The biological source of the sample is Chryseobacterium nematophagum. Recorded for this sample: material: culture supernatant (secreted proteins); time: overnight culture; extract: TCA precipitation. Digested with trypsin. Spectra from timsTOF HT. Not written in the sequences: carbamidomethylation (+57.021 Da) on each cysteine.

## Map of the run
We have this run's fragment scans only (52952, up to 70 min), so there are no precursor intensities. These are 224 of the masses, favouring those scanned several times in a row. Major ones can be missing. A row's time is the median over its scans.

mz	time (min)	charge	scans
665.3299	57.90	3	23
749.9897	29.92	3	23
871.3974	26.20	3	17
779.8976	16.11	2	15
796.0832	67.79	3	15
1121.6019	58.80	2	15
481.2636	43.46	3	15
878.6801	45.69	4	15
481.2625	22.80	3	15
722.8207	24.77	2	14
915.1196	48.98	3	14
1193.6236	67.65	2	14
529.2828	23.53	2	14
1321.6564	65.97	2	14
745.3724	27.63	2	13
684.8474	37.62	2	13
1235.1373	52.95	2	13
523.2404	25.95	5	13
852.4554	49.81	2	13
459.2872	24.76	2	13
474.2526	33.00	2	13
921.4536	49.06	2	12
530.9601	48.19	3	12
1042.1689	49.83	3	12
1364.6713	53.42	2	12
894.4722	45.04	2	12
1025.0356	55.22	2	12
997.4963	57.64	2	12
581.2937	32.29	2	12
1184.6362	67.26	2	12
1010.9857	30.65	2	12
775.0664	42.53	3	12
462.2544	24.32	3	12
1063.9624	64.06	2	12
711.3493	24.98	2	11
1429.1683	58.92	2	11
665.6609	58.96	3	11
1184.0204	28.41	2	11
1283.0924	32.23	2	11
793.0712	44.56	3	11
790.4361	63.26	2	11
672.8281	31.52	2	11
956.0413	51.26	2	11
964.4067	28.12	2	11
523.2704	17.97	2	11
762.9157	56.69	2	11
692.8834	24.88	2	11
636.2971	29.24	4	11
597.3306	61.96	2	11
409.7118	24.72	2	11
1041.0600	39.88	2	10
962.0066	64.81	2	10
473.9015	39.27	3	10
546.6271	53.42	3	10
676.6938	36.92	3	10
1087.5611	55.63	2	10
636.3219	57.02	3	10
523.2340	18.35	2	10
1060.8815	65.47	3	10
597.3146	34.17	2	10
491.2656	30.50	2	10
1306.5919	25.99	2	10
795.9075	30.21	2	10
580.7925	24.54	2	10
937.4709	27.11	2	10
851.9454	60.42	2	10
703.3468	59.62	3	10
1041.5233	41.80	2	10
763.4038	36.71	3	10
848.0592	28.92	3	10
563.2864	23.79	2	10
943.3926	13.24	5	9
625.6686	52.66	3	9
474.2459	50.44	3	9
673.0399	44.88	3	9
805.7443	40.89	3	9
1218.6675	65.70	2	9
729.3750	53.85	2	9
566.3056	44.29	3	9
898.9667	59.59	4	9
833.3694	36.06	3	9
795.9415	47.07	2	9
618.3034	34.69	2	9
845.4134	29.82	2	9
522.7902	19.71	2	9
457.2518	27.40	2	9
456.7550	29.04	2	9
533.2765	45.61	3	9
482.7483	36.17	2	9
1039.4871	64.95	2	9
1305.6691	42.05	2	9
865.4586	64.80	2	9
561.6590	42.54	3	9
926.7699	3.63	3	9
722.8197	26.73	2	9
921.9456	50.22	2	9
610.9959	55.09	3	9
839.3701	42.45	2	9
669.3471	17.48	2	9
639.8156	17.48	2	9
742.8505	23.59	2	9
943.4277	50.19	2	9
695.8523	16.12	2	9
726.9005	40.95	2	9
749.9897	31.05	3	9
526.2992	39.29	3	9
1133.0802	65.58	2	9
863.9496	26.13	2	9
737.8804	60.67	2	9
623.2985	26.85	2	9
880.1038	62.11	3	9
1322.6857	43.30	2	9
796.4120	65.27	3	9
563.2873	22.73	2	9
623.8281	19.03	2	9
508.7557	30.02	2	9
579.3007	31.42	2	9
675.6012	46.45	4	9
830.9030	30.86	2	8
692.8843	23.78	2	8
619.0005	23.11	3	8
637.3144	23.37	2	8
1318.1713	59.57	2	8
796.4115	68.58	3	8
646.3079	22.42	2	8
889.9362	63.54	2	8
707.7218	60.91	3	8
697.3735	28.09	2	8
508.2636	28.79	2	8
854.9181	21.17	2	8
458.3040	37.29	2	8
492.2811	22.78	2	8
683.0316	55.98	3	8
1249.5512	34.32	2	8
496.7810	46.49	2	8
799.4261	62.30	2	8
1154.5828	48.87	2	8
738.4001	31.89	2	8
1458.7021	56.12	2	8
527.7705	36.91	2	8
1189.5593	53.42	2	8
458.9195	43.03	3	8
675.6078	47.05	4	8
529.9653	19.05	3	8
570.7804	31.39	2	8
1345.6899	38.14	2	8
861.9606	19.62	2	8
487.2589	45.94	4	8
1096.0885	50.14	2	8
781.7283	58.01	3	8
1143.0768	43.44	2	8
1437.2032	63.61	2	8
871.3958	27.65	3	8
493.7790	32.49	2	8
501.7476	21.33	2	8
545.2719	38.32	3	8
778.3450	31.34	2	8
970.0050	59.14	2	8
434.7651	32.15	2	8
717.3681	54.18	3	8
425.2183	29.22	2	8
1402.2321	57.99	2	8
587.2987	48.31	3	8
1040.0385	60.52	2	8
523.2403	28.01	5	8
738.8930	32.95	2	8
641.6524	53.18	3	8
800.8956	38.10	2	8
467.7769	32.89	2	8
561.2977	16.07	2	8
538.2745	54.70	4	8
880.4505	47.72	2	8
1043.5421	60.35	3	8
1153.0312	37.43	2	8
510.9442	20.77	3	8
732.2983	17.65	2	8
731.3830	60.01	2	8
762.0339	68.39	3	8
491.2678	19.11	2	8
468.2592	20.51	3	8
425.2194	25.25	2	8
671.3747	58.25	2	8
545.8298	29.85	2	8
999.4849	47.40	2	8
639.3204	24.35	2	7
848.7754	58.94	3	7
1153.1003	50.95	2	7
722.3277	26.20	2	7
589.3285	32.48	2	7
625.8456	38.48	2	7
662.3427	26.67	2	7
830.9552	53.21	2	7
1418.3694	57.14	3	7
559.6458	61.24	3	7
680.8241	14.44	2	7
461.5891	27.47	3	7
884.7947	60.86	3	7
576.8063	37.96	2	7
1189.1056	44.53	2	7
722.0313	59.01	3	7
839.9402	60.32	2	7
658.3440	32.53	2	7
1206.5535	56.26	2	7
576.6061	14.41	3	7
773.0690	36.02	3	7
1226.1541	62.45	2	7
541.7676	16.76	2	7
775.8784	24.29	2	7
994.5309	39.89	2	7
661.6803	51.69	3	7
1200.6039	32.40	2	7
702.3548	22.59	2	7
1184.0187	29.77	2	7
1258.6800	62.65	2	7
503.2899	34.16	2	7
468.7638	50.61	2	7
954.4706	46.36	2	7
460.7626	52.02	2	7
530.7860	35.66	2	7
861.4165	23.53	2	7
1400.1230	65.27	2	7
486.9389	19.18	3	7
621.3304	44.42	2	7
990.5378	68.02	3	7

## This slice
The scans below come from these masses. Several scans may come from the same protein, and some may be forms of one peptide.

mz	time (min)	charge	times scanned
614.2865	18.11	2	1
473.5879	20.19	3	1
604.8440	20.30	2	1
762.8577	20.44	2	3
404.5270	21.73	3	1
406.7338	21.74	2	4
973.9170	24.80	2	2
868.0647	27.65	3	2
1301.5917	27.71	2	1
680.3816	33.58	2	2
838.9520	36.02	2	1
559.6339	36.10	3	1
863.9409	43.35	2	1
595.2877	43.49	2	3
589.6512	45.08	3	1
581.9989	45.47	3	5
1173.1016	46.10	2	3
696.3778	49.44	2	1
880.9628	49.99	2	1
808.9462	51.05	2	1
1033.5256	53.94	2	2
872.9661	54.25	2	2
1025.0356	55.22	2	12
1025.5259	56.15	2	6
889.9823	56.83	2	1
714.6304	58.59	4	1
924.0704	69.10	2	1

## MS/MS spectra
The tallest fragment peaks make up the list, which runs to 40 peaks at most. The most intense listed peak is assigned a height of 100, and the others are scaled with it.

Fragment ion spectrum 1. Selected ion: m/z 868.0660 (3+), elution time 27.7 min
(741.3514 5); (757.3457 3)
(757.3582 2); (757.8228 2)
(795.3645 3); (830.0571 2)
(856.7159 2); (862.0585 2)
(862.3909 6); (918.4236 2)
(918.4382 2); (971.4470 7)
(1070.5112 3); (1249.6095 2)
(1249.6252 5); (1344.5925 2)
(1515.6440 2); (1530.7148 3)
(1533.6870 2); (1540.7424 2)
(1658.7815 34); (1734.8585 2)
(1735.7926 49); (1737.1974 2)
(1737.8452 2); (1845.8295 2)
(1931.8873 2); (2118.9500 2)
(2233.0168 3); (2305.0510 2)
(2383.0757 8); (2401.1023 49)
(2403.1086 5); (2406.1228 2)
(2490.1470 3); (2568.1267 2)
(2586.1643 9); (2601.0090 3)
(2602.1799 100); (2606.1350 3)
Assignment: NSPANTSTKDLENCVDVSEHQEK
How sure: 0.90
Lower-ranked matches: -
Fragment annotation:
757.3457 y6
971.4470 y8
1070.5112 y9
1344.5925 y11
2118.9500 y18
2233.0168 y19
2401.1023 y21
1845.8295 b17
2383.0757 y21-18
1515.6440 b14-17
757.8228 b14-18(2+)
862.0585 p-18(3+)
862.3909 p-17(3+)
2602.1799 p

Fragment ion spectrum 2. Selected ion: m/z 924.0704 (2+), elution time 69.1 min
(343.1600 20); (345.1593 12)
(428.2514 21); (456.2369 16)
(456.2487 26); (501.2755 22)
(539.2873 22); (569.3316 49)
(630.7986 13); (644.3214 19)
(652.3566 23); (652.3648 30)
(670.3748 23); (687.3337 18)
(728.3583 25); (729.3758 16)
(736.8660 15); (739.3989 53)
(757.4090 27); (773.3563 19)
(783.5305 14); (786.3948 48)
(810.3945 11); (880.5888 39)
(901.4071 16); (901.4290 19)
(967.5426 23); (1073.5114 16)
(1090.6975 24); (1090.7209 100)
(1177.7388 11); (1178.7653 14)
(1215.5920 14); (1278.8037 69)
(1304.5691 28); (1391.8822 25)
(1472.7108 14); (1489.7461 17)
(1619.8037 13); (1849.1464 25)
Assignment: IGADVITSPLPPILSLLK
How sure: 0.90
Lower-ranked matches: -
Fragment annotation:
783.5305 y7
880.5888 y8
1090.7209 y10
1177.7388 y11
1278.8037 y12
1391.8822 y13
456.2487 b5
569.3316 b6
670.3748 b7
757.4090 b8
967.5426 b10
652.3648 b7-18
739.3989 b8-18
428.2514 a5
343.1600 internal GADV

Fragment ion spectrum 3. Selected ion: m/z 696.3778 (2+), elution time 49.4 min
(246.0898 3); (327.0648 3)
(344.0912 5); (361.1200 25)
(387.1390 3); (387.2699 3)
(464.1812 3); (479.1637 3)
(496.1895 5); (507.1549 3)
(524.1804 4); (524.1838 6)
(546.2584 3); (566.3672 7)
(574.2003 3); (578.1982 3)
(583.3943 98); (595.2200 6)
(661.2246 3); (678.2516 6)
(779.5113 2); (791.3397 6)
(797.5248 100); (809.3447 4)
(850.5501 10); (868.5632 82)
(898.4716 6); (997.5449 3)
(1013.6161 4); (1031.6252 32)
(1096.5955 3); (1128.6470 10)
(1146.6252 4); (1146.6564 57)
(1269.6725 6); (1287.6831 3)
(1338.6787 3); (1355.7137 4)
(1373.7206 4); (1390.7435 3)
Assignment: NMDYATLPVVLR
How sure: 0.99
Lower-ranked matches: -
Fragment annotation:
387.2699 y3
583.3943 y5
797.5248 y7
868.5632 y8
1031.6252 y9
1146.6564 y10
246.0898 b2
361.1200 b3
524.1804 b4
595.2200 b5
809.3447 b7
566.3672 y5-17
779.5113 y7-18
850.5501 y8-18
1013.6161 y9-18
1128.6470 y10-18
344.0912 b3-17
507.1549 b4-17
578.1982 b5-17
678.2516 b6-18
791.3397 b7-18
496.1895 a4

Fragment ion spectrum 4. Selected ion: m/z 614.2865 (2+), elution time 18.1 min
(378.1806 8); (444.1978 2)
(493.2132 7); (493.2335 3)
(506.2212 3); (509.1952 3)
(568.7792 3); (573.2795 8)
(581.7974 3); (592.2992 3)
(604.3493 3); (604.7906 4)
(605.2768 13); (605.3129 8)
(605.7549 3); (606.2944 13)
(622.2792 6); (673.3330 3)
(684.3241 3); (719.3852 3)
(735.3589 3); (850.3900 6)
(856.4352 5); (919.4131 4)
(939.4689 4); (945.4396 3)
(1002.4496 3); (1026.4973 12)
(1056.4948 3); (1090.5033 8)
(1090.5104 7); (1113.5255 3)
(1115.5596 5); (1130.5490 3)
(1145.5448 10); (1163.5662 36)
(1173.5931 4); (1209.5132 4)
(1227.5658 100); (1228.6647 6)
Assignment: HSM[+15.9949]HIIDCAK
How sure: 0.99
Lower-ranked matches: -
Fragment annotation:
378.1806 y3
493.2132 y4
606.2944 y5
719.3852 y6
856.4352 y7
1090.5033 y9
509.1952 b4
622.2792 b5
735.3589 b6
850.3900 b7
939.4689 y8-64
493.2335 y8-18(2+)
605.2768 p-18(2+)
1227.5658 p

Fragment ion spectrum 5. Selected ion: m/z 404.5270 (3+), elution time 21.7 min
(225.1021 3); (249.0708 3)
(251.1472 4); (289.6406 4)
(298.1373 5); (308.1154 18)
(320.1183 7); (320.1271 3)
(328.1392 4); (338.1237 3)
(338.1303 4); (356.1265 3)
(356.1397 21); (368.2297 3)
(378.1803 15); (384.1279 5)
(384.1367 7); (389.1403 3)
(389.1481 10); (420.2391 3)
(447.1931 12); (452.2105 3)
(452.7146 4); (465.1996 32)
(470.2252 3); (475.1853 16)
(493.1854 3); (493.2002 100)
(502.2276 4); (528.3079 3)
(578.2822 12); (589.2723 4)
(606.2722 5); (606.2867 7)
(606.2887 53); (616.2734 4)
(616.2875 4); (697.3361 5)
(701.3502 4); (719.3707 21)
Relative to scan 4, this peptide measures about 16.00 Da lighter. Shared peaks include scan 4's y3 and y5. Shifted by that mass: that scan's b4 to 493.2002, b5 to 606.2867, b6 to 719.3707.
Assignment: HSMHIIDCAK
How sure: 0.99
Lower-ranked matches: -
Fragment annotation:
378.1803 y3
606.2887 y5
225.1021 b2
356.1397 b3
493.2002 b4
606.2867 b5
719.3707 b6
589.2723 y5-17
338.1303 b3-18
475.1853 b4-18
701.3502 b6-18
328.1392 a3
389.1481 internal IDC

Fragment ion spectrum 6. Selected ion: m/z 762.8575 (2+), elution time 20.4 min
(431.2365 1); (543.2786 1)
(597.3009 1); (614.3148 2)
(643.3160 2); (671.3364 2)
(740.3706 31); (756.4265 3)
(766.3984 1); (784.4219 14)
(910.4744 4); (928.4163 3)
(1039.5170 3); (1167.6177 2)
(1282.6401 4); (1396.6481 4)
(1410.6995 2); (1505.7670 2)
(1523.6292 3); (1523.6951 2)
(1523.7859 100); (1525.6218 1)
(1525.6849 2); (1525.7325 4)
Assignment: no confident match

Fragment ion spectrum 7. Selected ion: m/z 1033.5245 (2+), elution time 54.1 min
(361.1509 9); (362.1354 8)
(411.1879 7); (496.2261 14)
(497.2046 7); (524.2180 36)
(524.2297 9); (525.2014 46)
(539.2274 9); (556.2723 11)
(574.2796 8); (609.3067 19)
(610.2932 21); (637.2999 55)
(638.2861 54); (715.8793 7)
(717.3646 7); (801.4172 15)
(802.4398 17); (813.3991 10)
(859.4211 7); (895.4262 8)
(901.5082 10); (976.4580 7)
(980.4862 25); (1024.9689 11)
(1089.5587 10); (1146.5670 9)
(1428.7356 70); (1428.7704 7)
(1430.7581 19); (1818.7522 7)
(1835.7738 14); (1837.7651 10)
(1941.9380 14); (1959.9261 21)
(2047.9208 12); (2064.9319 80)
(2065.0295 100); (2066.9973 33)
Assignment: M[+15.9949]VN[+0.9840]YIPIEGMVSQNVLNK
How sure: 0.60
Lower-ranked matches: M[+15.9949]VNYIPIEGMVSQNVLNK with an M+1 precursor (0.25)
Fragment annotation, taking the likeliest candidate:
802.4398 y7
901.5082 y8
1089.5587 y10
1428.7356 y13
362.1354 b3
525.2014 b4
638.2861 b5
497.2046 a4
610.2932 a5

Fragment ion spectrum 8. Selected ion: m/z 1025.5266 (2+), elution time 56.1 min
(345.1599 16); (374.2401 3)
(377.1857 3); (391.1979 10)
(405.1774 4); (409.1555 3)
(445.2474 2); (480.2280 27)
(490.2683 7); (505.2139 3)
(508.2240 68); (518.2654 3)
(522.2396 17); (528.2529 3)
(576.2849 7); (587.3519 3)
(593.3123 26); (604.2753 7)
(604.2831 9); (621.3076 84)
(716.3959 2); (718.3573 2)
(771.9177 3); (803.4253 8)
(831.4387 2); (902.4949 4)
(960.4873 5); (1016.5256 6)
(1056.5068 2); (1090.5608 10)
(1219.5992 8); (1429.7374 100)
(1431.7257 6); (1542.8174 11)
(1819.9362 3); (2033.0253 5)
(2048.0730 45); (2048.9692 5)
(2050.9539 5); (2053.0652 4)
Assignment: MVNYIPIEGMVSQ[+0.9840]NVLNK
How sure: 0.95
Lower-ranked matches: -
Fragment annotation:
374.2401 y3
587.3519 y5
716.3959 y6
803.4253 y7
902.4949 y8
1090.5608 y10
1219.5992 y11
1429.7374 y13
1542.8174 y14
771.9177 y14(2+)
1819.9362 y16
345.1599 b3
508.2240 b4
621.3076 b5
718.3573 b6
831.4387 b7
960.4873 b8
604.2831 b5-17
480.2280 a4
593.3123 a5
1016.5256 p-18(2+)
377.1857 internal VNY
391.1979 internal NYI
490.2683 internal VNYI
528.2529 internal PIEGM

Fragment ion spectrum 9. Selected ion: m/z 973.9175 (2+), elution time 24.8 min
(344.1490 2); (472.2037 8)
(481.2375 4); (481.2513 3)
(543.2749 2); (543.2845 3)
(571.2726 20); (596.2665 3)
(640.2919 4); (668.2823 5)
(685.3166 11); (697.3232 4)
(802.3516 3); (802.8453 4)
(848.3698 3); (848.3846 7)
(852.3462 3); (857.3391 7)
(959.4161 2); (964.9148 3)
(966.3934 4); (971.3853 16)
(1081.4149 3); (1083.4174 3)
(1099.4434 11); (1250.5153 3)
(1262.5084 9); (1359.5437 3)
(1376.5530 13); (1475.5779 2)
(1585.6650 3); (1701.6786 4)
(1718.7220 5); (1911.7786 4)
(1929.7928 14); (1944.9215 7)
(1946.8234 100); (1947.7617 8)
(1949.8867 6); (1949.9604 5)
Assignment: VEDQVNYQNCTDNGYK
How sure: 0.99
Lower-ranked matches: -
Fragment annotation:
481.2375 y4
596.2665 y5
697.3232 y6
857.3391 y7
971.3853 y8
1099.4434 y9
1262.5084 y10
1376.5530 y11
802.3516 y13(2+)
1718.7220 y14
344.1490 b3
472.2037 b4
571.2726 b5
685.3166 b6
848.3846 b7
1250.5153 b10
1359.5437 y11-17
1585.6650 y13-18
1701.6786 y14-17
668.2823 b6-17
959.4161 b8-17
543.2749 a5
964.9148 p-18(2+)
1946.8234 p

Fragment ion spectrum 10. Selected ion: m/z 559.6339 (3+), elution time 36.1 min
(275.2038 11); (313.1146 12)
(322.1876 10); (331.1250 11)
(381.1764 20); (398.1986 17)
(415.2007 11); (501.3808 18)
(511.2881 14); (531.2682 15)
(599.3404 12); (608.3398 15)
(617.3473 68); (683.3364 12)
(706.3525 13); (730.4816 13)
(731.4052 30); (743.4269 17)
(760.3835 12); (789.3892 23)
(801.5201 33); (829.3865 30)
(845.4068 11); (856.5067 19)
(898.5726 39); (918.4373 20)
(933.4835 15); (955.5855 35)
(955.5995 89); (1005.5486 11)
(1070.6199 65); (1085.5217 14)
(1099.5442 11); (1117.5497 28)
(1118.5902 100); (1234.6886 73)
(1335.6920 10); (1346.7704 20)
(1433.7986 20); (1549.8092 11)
Assignment: ENSIYDGPATQLIKK
How sure: 0.99
Lower-ranked matches: -
Fragment annotation:
501.3808 y4
730.4816 y6
801.5201 y7
898.5726 y8
955.5995 y9
1070.6199 y10
617.3473 y11(2+)
1346.7704 y12
1433.7986 y13
331.1250 b3
608.3398 y11-18(2+)
313.1146 b3-18
511.2881 internal PATQL

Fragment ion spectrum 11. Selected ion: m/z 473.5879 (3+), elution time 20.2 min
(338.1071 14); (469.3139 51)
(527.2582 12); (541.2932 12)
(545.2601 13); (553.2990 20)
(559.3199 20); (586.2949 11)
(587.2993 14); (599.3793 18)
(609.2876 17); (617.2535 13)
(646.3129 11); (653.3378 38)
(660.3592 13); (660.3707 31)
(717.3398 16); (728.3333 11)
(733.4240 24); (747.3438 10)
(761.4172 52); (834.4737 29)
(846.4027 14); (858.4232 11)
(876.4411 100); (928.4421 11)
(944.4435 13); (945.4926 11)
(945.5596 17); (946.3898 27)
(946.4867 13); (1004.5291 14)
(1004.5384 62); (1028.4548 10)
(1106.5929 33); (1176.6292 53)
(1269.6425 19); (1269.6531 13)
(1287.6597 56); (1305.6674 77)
Assignment: IEATKDTTNNALK
How sure: 0.99
Lower-ranked matches: -
Fragment annotation:
559.3199 y5
660.3707 y6
761.4172 y7
876.4411 y8
1004.5384 y9
553.2990 y10(2+)
1176.6292 y11
1305.6674 y12
653.3378 y12(2+)
858.4232 y8-18
1287.6597 y12-18

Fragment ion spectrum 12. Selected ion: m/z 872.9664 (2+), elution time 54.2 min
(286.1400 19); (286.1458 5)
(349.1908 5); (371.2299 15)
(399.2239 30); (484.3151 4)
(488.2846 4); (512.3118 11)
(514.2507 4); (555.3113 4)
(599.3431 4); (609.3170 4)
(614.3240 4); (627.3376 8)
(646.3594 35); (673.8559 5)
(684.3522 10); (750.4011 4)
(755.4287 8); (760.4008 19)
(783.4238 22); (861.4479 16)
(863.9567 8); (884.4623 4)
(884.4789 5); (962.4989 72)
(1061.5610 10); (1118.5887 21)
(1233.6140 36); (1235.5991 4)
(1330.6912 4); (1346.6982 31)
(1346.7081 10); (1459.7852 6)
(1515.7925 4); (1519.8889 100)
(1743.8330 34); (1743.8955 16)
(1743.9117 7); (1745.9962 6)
Assignment: DLGILDGVTTNPSLMAK
How sure: 0.99
Lower-ranked matches: -
Fragment annotation:
349.1908 y3
646.3594 y6
760.4008 y7
861.4479 y8
962.4989 y9
1061.5610 y10
1118.5887 y11
1233.6140 y12
1346.6982 y13
673.8559 y13(2+)
1459.7852 y14
286.1400 b3
399.2239 b4
512.3118 b5
627.3376 b6
684.3522 b7
783.4238 b8
884.4789 b9
750.4011 y15-17(2+)
371.2299 a4
484.3151 a5
599.3431 a6
755.4287 a8
863.9567 p-18(2+)

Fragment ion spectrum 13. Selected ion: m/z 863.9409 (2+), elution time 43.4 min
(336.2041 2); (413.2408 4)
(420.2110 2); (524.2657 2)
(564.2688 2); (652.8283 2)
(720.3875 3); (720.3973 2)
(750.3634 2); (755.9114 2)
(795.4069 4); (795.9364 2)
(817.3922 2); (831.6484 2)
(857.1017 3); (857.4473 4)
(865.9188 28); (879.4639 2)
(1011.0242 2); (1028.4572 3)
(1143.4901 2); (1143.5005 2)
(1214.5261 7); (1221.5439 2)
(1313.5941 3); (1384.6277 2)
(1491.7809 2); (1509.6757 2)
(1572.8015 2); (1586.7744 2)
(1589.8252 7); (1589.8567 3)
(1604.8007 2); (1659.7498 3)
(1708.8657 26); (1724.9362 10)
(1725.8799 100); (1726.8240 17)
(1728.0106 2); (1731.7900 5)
Assignment: HPLTDNGLAQFIADSK
How sure: 0.90
Lower-ranked matches: -
Fragment annotation:
420.2110 y4
879.4639 y8
1589.8252 y15
795.4069 y15(2+)
564.2688 b5
524.2657 b10(2+)
1572.8015 y15-17
Probable second peptide in the scan: VVHDNFGIVEGLM[+15.9949]TTVHATTATQK (3+, m/z 862.44): b3 336.2041, y7 720.3875, y8 857.4473, y15 1604.8007

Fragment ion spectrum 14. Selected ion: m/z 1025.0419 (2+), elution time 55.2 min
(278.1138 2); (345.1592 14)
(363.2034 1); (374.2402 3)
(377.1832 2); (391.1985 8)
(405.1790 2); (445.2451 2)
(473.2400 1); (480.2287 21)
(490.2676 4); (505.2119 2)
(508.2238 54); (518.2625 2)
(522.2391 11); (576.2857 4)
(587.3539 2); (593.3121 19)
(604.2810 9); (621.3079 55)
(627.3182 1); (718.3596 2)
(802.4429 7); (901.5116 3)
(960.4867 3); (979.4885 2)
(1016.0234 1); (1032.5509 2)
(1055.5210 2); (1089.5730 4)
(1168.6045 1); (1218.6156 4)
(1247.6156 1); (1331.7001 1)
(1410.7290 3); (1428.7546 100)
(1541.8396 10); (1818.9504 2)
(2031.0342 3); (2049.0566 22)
Relative to scan 8, the neutral mass is about 0.97 Da lighter. Shared peaks include that scan's b3, b4, b5, b6, b8, y3 and y5. Shifted by that mass: that scan's y7 to 802.4429, y8 to 901.5116, y10 to 1089.5730, y11 to 1218.6156, y13 to 1428.7546.
Assignment: MVNYIPIEGMVSQNVLNK
How sure: 0.99
Lower-ranked matches: -
Fragment annotation:
374.2402 y3
587.3539 y5
802.4429 y7
901.5116 y8
1032.5509 y9
1089.5730 y10
1218.6156 y11
1331.7001 y12
1428.7546 y13
1541.8396 y14
1818.9504 y16
345.1592 b3
508.2238 b4
621.3079 b5
718.3596 b6
960.4867 b8
1247.6156 b11
604.2810 b5-17
480.2287 a4
593.3121 a5
1016.0234 p-18(2+)
2049.0566 p
278.1138 internal NY
377.1832 internal VNY
391.1985 internal NYI
490.2676 internal VNYI
627.3182 internal PIEGMV

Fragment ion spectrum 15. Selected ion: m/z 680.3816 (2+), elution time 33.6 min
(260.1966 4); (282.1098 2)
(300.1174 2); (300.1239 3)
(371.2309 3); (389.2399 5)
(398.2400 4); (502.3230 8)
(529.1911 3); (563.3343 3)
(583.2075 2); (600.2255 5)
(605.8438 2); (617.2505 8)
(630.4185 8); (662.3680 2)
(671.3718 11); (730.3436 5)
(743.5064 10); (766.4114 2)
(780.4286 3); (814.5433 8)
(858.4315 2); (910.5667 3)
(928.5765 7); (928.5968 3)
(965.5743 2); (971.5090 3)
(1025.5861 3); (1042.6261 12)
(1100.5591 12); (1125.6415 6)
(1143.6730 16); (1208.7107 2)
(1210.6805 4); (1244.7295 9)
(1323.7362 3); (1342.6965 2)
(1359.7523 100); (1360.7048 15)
Assignment: DTTNNALKIEIK
How sure: 0.99
Lower-ranked matches: -
Fragment annotation:
260.1966 y2
389.2399 y3
502.3230 y4
630.4185 y5
743.5064 y6
814.5433 y7
928.5765 y8
1042.6261 y9
1143.6730 y10
1244.7295 y11
617.2505 b6
730.3436 b7
858.4315 b8
971.5090 b9
1100.5591 b10
371.2309 y3-18
910.5667 y8-18
563.3343 y10-18(2+)
300.1174 b3-18
529.1911 b5-17
600.2255 b6-17
671.3718 p-18(2+)
1359.7523 p

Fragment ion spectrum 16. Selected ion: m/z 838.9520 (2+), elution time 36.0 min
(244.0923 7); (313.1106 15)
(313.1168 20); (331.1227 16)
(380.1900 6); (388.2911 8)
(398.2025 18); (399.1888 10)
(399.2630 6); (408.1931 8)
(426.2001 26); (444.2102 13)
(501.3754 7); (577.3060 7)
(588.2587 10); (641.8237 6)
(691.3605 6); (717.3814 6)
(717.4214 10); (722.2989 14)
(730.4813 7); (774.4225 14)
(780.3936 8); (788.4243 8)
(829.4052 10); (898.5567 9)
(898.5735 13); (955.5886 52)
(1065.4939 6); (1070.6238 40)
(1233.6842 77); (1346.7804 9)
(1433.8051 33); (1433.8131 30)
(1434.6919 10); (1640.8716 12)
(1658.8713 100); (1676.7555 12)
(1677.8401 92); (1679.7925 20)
Same neutral mass as scan 10, at another charge and at about the same time. The peaks in common include scan 10's b3, y4, y6, y8, y9, y10, y12 and y13.
Assignment: ENSIYDGPATQLIKK
How sure: 0.99
Lower-ranked matches: -
Fragment annotation:
388.2911 y3
501.3754 y4
730.4813 y6
898.5735 y8
955.5886 y9
1070.6238 y10
1233.6842 y11
1346.7804 y12
1433.8051 y13
774.4225 y14(2+)
244.0923 b2
331.1227 b3
444.2102 b4
722.2989 b6
313.1168 b3-18
426.2001 b4-18
398.2025 internal PATQ

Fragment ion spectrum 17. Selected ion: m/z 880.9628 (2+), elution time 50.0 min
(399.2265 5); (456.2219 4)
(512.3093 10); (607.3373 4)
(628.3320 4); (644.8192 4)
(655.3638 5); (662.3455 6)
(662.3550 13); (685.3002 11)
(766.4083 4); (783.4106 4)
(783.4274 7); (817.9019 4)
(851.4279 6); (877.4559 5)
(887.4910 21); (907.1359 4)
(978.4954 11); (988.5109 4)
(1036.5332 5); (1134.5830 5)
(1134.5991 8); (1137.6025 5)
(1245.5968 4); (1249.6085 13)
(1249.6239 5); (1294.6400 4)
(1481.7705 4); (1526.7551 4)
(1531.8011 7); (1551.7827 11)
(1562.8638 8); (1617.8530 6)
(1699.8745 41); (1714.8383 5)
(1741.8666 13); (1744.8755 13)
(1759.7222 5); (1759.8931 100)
Against scan 12, the neutral mass is about 15.99 Da heavier. The peaks in common include scan 12's b4, b5 and b8. Shifted by that mass: scan 12's y6 to 662.3550, y8 to 877.4559, y9 to 978.4954, y11 to 1134.5830, y12 to 1249.6085.
Assignment: DLGILDGVTTNPSLM[+15.9949]AK
How sure: 0.90
Lower-ranked matches: -
Fragment annotation:
662.3550 y6
877.4559 y8
978.4954 y9
1134.5830 y11
1249.6085 y12
399.2265 b4
512.3093 b5
783.4274 b8
1526.7551 b15-17

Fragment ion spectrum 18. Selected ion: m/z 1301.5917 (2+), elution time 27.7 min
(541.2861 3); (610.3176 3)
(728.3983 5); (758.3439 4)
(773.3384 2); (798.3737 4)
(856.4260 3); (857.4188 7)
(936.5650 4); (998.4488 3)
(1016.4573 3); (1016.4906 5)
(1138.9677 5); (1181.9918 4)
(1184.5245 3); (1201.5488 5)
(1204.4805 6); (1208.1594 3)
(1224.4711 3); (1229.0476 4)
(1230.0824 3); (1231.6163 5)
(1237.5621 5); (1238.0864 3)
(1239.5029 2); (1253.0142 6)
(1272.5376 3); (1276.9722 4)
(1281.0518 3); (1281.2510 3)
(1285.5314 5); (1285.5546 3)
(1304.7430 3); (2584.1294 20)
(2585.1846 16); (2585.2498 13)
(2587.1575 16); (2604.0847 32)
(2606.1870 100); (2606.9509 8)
Assignment: NSPANTSTKDLENCVDVSEHQEK
How sure: 0.60
Lower-ranked matches: -
Fragment annotation:
856.4260 y7
773.3384 b8
1016.4573 b10
998.4488 b10-18

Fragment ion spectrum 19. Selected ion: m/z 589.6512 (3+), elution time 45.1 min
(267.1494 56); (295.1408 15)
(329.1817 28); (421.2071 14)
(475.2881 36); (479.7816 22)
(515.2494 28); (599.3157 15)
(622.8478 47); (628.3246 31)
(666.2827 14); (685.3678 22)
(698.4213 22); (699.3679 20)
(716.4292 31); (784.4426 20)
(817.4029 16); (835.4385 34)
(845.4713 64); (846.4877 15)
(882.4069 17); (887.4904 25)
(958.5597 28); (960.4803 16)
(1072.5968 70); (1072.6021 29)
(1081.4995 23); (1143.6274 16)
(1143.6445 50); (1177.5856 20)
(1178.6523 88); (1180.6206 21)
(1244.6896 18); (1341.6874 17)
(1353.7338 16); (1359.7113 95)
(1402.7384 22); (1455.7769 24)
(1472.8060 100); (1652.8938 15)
Assignment: FFIDTANLEQIKEAK
How sure: 0.99
Lower-ranked matches: -
Fragment annotation:
475.2881 y4
716.4292 y6
845.4713 y7
958.5597 y8
479.7816 y8(2+)
1072.6021 y9
1143.6445 y10
1244.6896 y11
622.8478 y11(2+)
1359.7113 y12
1472.8060 y13
295.1408 b2
329.1817 y3-18
698.4213 y6-18
1341.6874 y12-18
1455.7769 y13-17
1402.7384 b12-18
267.1494 a2

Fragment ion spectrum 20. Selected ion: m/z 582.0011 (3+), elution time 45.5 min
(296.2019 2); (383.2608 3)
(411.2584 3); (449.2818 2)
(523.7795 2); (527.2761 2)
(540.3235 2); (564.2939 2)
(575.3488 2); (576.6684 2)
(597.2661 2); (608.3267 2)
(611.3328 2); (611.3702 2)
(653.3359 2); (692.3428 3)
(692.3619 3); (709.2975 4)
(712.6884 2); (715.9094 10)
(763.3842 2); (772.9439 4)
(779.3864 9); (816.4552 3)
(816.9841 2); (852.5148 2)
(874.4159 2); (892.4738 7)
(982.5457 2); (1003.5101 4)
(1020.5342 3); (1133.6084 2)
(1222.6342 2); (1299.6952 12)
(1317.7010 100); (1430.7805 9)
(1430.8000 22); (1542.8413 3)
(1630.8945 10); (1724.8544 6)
Assignment: ISILPSLQLSQDSSKK
How sure: 0.99
Lower-ranked matches: -
Fragment annotation:
564.2939 y5
692.3619 y6
779.3864 y7
892.4738 y8
1020.5342 y9
1133.6084 y10
1317.7010 y12
1430.7805 y13
715.9094 y13(2+)
1630.8945 y15
611.3702 b6
852.5148 b8
1003.5101 y9-17
1299.6952 y12-18
296.2019 b3-18
411.2584 internal SILP

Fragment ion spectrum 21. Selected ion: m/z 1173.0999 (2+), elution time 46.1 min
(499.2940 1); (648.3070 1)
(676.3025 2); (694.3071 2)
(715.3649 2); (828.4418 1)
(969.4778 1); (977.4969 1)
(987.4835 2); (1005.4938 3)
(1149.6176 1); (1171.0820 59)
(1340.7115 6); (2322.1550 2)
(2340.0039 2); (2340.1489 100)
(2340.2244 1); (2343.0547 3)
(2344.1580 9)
Assignment: VDAFSSSPTIPSSQLITDPTPGK
How sure: 0.60
Lower-ranked matches: -
Fragment annotation:
499.2940 y5
715.3649 y7
828.4418 y8
1340.7115 y13
694.3071 b7
1005.4938 b10
676.3025 b7-18
987.4835 b10-18
977.4969 a10

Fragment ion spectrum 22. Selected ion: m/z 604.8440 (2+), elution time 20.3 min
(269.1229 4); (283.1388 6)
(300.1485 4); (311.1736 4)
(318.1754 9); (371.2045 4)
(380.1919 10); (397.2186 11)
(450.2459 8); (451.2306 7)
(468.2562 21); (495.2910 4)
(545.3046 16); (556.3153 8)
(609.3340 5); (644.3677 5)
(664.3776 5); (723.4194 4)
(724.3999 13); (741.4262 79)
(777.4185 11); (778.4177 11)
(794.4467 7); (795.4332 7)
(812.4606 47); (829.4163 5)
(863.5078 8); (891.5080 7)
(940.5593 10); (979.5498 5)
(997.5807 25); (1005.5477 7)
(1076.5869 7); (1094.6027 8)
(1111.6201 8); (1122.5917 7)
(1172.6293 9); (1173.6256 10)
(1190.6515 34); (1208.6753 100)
Assignment: PNGKAPVNINGK
How sure: 0.99
Lower-ranked matches: -
Fragment annotation:
318.1754 y3
545.3046 y5
644.3677 y6
741.4262 y7
812.4606 y8
940.5593 y9
997.5807 y10
1111.6201 y11
556.3153 y11(2+)
269.1229 b3
397.2186 b4
468.2562 b5
664.3776 b7
778.4177 b8
891.5080 b9
1005.5477 b10
724.3999 y7-17
795.4332 y8-17
1094.6027 y11-17
380.1919 b4-17
450.2459 b5-18
451.2306 b5-17
863.5078 a9
1208.6753 p
311.1736 internal PVN
371.2045 internal NGKA

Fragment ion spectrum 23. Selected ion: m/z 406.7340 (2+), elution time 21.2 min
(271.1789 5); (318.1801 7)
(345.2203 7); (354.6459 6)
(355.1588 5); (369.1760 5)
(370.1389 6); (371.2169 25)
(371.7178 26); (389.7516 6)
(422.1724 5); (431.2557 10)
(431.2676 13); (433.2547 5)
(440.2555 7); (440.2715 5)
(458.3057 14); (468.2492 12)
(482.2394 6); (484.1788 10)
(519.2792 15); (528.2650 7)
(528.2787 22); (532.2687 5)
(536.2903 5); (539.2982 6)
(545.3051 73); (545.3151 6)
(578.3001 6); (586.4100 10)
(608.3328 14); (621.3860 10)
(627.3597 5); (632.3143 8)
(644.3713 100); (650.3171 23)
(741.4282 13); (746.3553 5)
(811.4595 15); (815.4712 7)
Against scan 22, the neutral mass is about 396.22 Da lighter. Recurring here: scan 22's y3, y5, y6 and y7.
Assignment: APVNINGK
How sure: 0.99
Lower-ranked matches: -
Fragment annotation:
318.1801 y3
431.2557 y4
545.3051 y5
644.3713 y6
741.4282 y7
371.2169 y7(2+)
528.2787 y5-17

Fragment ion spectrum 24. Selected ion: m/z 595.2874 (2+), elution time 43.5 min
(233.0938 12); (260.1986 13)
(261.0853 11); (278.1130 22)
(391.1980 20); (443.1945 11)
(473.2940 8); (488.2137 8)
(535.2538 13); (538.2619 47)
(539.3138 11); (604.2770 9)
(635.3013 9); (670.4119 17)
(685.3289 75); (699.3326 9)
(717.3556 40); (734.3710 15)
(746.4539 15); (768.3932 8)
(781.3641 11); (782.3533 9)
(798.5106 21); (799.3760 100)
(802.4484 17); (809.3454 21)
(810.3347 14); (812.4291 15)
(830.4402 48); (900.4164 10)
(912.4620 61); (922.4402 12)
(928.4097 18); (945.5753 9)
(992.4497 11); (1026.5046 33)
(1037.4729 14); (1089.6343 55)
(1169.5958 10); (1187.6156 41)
Assignment: YNINFFESR
How sure: 0.99
Lower-ranked matches: -
Fragment annotation:
538.2619 y4
685.3289 y5
912.4620 y7
1026.5046 y8
278.1130 b2
391.1980 b3
799.3760 b6
928.4097 b7
261.0853 b2-17
488.2137 b4-17
781.3641 b6-18
782.3533 b6-17

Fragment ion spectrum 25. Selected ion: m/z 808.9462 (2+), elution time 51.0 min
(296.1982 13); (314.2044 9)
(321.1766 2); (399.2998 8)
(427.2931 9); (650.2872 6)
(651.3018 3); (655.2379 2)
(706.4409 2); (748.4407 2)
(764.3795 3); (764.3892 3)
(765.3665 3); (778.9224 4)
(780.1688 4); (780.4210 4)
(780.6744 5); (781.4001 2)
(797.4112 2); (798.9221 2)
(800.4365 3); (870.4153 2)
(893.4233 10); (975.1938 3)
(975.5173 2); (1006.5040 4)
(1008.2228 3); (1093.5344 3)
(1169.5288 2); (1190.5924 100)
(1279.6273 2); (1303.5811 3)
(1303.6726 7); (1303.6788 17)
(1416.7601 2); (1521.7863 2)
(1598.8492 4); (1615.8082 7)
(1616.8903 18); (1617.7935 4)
Relative to scan 20, the neutral mass is about 127.10 Da lighter. Shifted by that mass: that scan's y9 to 893.4233 (y8 here), y10 to 1006.5040 (y9 here), y12 to 1190.5924 (y11 here), y13 to 1303.6726 (y12 here).
Assignment: ISILPSLQ[+0.9840]LSQDSSK
How sure: 0.95
Lower-ranked matches: -
Fragment annotation:
321.1766 y3
651.3018 y6
764.3795 y7
893.4233 y8
1006.5040 y9
1093.5344 y10
1190.5924 y11
1303.6726 y12
1416.7601 y13
314.2044 b3
427.2931 b4
296.1982 b3-18
706.4409 b7-18
399.2998 a4
800.4365 p-17(2+)

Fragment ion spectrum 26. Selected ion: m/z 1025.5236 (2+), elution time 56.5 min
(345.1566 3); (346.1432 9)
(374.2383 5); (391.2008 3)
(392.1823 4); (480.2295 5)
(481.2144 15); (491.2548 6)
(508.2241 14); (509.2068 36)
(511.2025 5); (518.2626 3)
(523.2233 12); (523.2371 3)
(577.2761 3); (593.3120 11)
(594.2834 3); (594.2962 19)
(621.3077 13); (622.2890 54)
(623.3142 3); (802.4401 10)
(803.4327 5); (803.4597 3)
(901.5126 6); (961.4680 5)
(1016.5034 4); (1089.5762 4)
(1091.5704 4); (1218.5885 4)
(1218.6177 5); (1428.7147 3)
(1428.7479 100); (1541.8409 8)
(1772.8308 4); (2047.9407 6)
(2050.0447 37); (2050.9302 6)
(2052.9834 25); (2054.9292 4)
Against scan 14, this peptide measures about 0.96 Da heavier. The peaks in common include scan 14's y3, y7, y8, y10, y11, y13 and y14. Shifted by that mass: scan 14's b8 to 961.4680.
Assignment: MVN[+0.9840]YIPIEGMVSQNVLNK
How sure: 0.80
Lower-ranked matches: -
Fragment annotation:
374.2383 y3
802.4401 y7
901.5126 y8
1089.5762 y10
1218.6177 y11
1428.7479 y13
1541.8409 y14
346.1432 b3
509.2068 b4
622.2890 b5
961.4680 b8
481.2144 a4
594.2962 a5
1016.5034 p-18(2+)
2050.0447 p
392.1823 internal N[+0.9840]YI

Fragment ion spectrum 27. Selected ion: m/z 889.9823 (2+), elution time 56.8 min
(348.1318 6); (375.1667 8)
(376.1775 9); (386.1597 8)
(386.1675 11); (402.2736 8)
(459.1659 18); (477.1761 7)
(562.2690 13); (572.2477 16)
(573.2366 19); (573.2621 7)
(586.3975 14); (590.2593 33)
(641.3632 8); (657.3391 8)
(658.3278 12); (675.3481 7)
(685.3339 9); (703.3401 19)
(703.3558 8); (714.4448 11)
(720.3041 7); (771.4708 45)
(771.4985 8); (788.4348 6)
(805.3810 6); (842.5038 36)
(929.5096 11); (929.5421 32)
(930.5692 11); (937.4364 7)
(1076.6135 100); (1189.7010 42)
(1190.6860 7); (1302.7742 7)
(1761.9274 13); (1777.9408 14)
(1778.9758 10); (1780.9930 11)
Assignment: TNCTLIFSAGQALLAAK
How sure: 0.99
Lower-ranked matches: -
Fragment annotation:
402.2736 y4
586.3975 y6
714.4448 y7
771.4708 y8
842.5038 y9
929.5421 y10
1076.6135 y11
1189.7010 y12
1302.7742 y13
477.1761 b4
590.2593 b5
703.3401 b6
937.4364 b8
459.1659 b4-18
572.2477 b5-18
573.2366 b5-17
685.3339 b6-18
348.1318 a3
675.3481 a6
375.1667 internal CTL

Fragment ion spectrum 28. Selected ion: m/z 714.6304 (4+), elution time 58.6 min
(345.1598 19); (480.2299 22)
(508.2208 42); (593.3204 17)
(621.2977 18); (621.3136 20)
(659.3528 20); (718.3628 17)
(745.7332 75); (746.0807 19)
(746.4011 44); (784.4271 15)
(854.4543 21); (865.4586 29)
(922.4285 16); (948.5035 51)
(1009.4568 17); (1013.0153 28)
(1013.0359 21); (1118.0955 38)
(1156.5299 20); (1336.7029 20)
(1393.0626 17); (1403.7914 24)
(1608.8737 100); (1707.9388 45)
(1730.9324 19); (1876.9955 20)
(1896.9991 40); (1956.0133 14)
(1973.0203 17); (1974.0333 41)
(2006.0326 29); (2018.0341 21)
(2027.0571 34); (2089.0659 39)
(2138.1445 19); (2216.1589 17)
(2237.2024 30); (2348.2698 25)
Assignment: MVNYIPIEGMVSQ[+0.9840]NVLNKIHNIQ[+0.9840]AK
How sure: 0.15
Lower-ranked matches: MVNYIPIEGMVSQ[+0.9840]N[+0.9840]VLNKIHNIQAK (0.10); MVNYIPIEGMVSQ[+0.9840]NVLNKIHN[+0.9840]IQAK (0.10); MVNYIPIEGMVSQN[+0.9840]VLNKIHNIQ[+0.9840]AK (0.10)
Fragment annotation, taking the likeliest candidate:
1608.8737 y14
1707.9388 y15
948.5035 y17(2+)
1013.0153 y18(2+)
2138.1445 y19
1118.0955 y20(2+)
745.7332 y20(3+)
2348.2698 y21
345.1598 b3
508.2208 b4
621.3136 b5
718.3628 b6
480.2299 a4

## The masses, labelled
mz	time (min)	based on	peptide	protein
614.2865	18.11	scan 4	HSM[+15.9949]HIIDCAK	fsa
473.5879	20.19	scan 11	IEATKDTTNNALK	Thiol-activated cytolysin (A0A3M7LGC3)
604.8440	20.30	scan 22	PNGKAPVNINGK	DUF4403 family protein (A0A3M7LI18)
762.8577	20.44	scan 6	unknown	-
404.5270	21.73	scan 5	HSMHIIDCAK	fsa
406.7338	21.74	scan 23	APVNINGK	DUF4403 family protein (A0A3M7LI18)
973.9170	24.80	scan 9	VEDQVNYQNCTDNGYK	Thiol-activated cytolysin (A0A3M7LGC3)
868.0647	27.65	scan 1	NSPANTSTKDLENCVDVSEHQEK	Thiol-activated cytolysin (A0A3M7LGC3)
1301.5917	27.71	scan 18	NSPANTSTKDLENCVDVSEHQEK (uncertain)	Thiol-activated cytolysin (A0A3M7LGC3), if the peptide is right
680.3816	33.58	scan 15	DTTNNALKIEIK	Thiol-activated cytolysin (A0A3M7LGC3)
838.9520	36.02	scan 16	ENSIYDGPATQLIKK	Thiol-activated cytolysin (A0A3M7LGC3)
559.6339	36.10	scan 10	ENSIYDGPATQLIKK	Thiol-activated cytolysin (A0A3M7LGC3)
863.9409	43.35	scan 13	HPLTDNGLAQFIADSK	fsa
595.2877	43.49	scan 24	YNINFFESR	DUF4403 family protein (A0A3M7LI18)
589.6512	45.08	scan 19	FFIDTANLEQIKEAK	fsa
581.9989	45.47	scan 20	ISILPSLQLSQDSSKK	DUF4403 family protein (A0A3M7LI18)
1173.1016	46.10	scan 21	VDAFSSSPTIPSSQLITDPTPGK (uncertain)	Thiol-activated cytolysin (A0A3M7LGC3), if the peptide is right
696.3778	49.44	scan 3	NMDYATLPVVLR	Thiol-activated cytolysin (A0A3M7LGC3)
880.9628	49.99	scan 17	DLGILDGVTTNPSLM[+15.9949]AK	fsa
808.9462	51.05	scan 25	ISILPSLQ[+0.9840]LSQDSSK	DUF4403 family protein (A0A3M7LI18)
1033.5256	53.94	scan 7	M[+15.9949]VN[+0.9840]YIPIEGMVSQNVLNK (uncertain)	DUF4403 family protein (A0A3M7LI18)
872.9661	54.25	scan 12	DLGILDGVTTNPSLMAK	fsa
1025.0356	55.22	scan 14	MVNYIPIEGMVSQNVLNK	DUF4403 family protein (A0A3M7LI18)
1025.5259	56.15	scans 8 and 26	MVNYIPIEGMVSQ[+0.9840]NVLNK	DUF4403 family protein (A0A3M7LI18)
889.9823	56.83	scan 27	TNCTLIFSAGQALLAAK	fsa
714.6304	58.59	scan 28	MVNYIPIEGMVSQ[+0.9840]NVLNKIHNIQ[+0.9840]AK (only a guess)	a variant or close relative of DUF4403 family protein (A0A3M7LI18), if the peptide is right
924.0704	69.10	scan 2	IGADVITSPLPPILSLLK	fsa

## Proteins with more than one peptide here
- Scans 1, 3, 9, 10, 11, 15 and 16: 6 peptides of Thiol-activated cytolysin (D1632_04110, A0A3M7LGC3). These scans cover residues 36-50, 54-76, 378-393, 398-409 and 517-533 of its 535 residues. Scans 18 and 21 may belong here too.
- Scans 2, 4, 5, 12, 13, 17, 19 and 27: 6 peptides of Probable transaldolase (fsa, A0A3M7L8T4). These scans cover residues 3-34, 108-124 and 171-214 of its 217 residues.
- Scans 7, 8, 14, 20, 22, 23, 24 and 25: 6 peptides of DUF4403 family protein (D1632_02545, A0A3M7LI18). These scans cover residues 155-184, 237-245 and 384-399 of its 443 residues. Scans 26 and 28 may belong here too.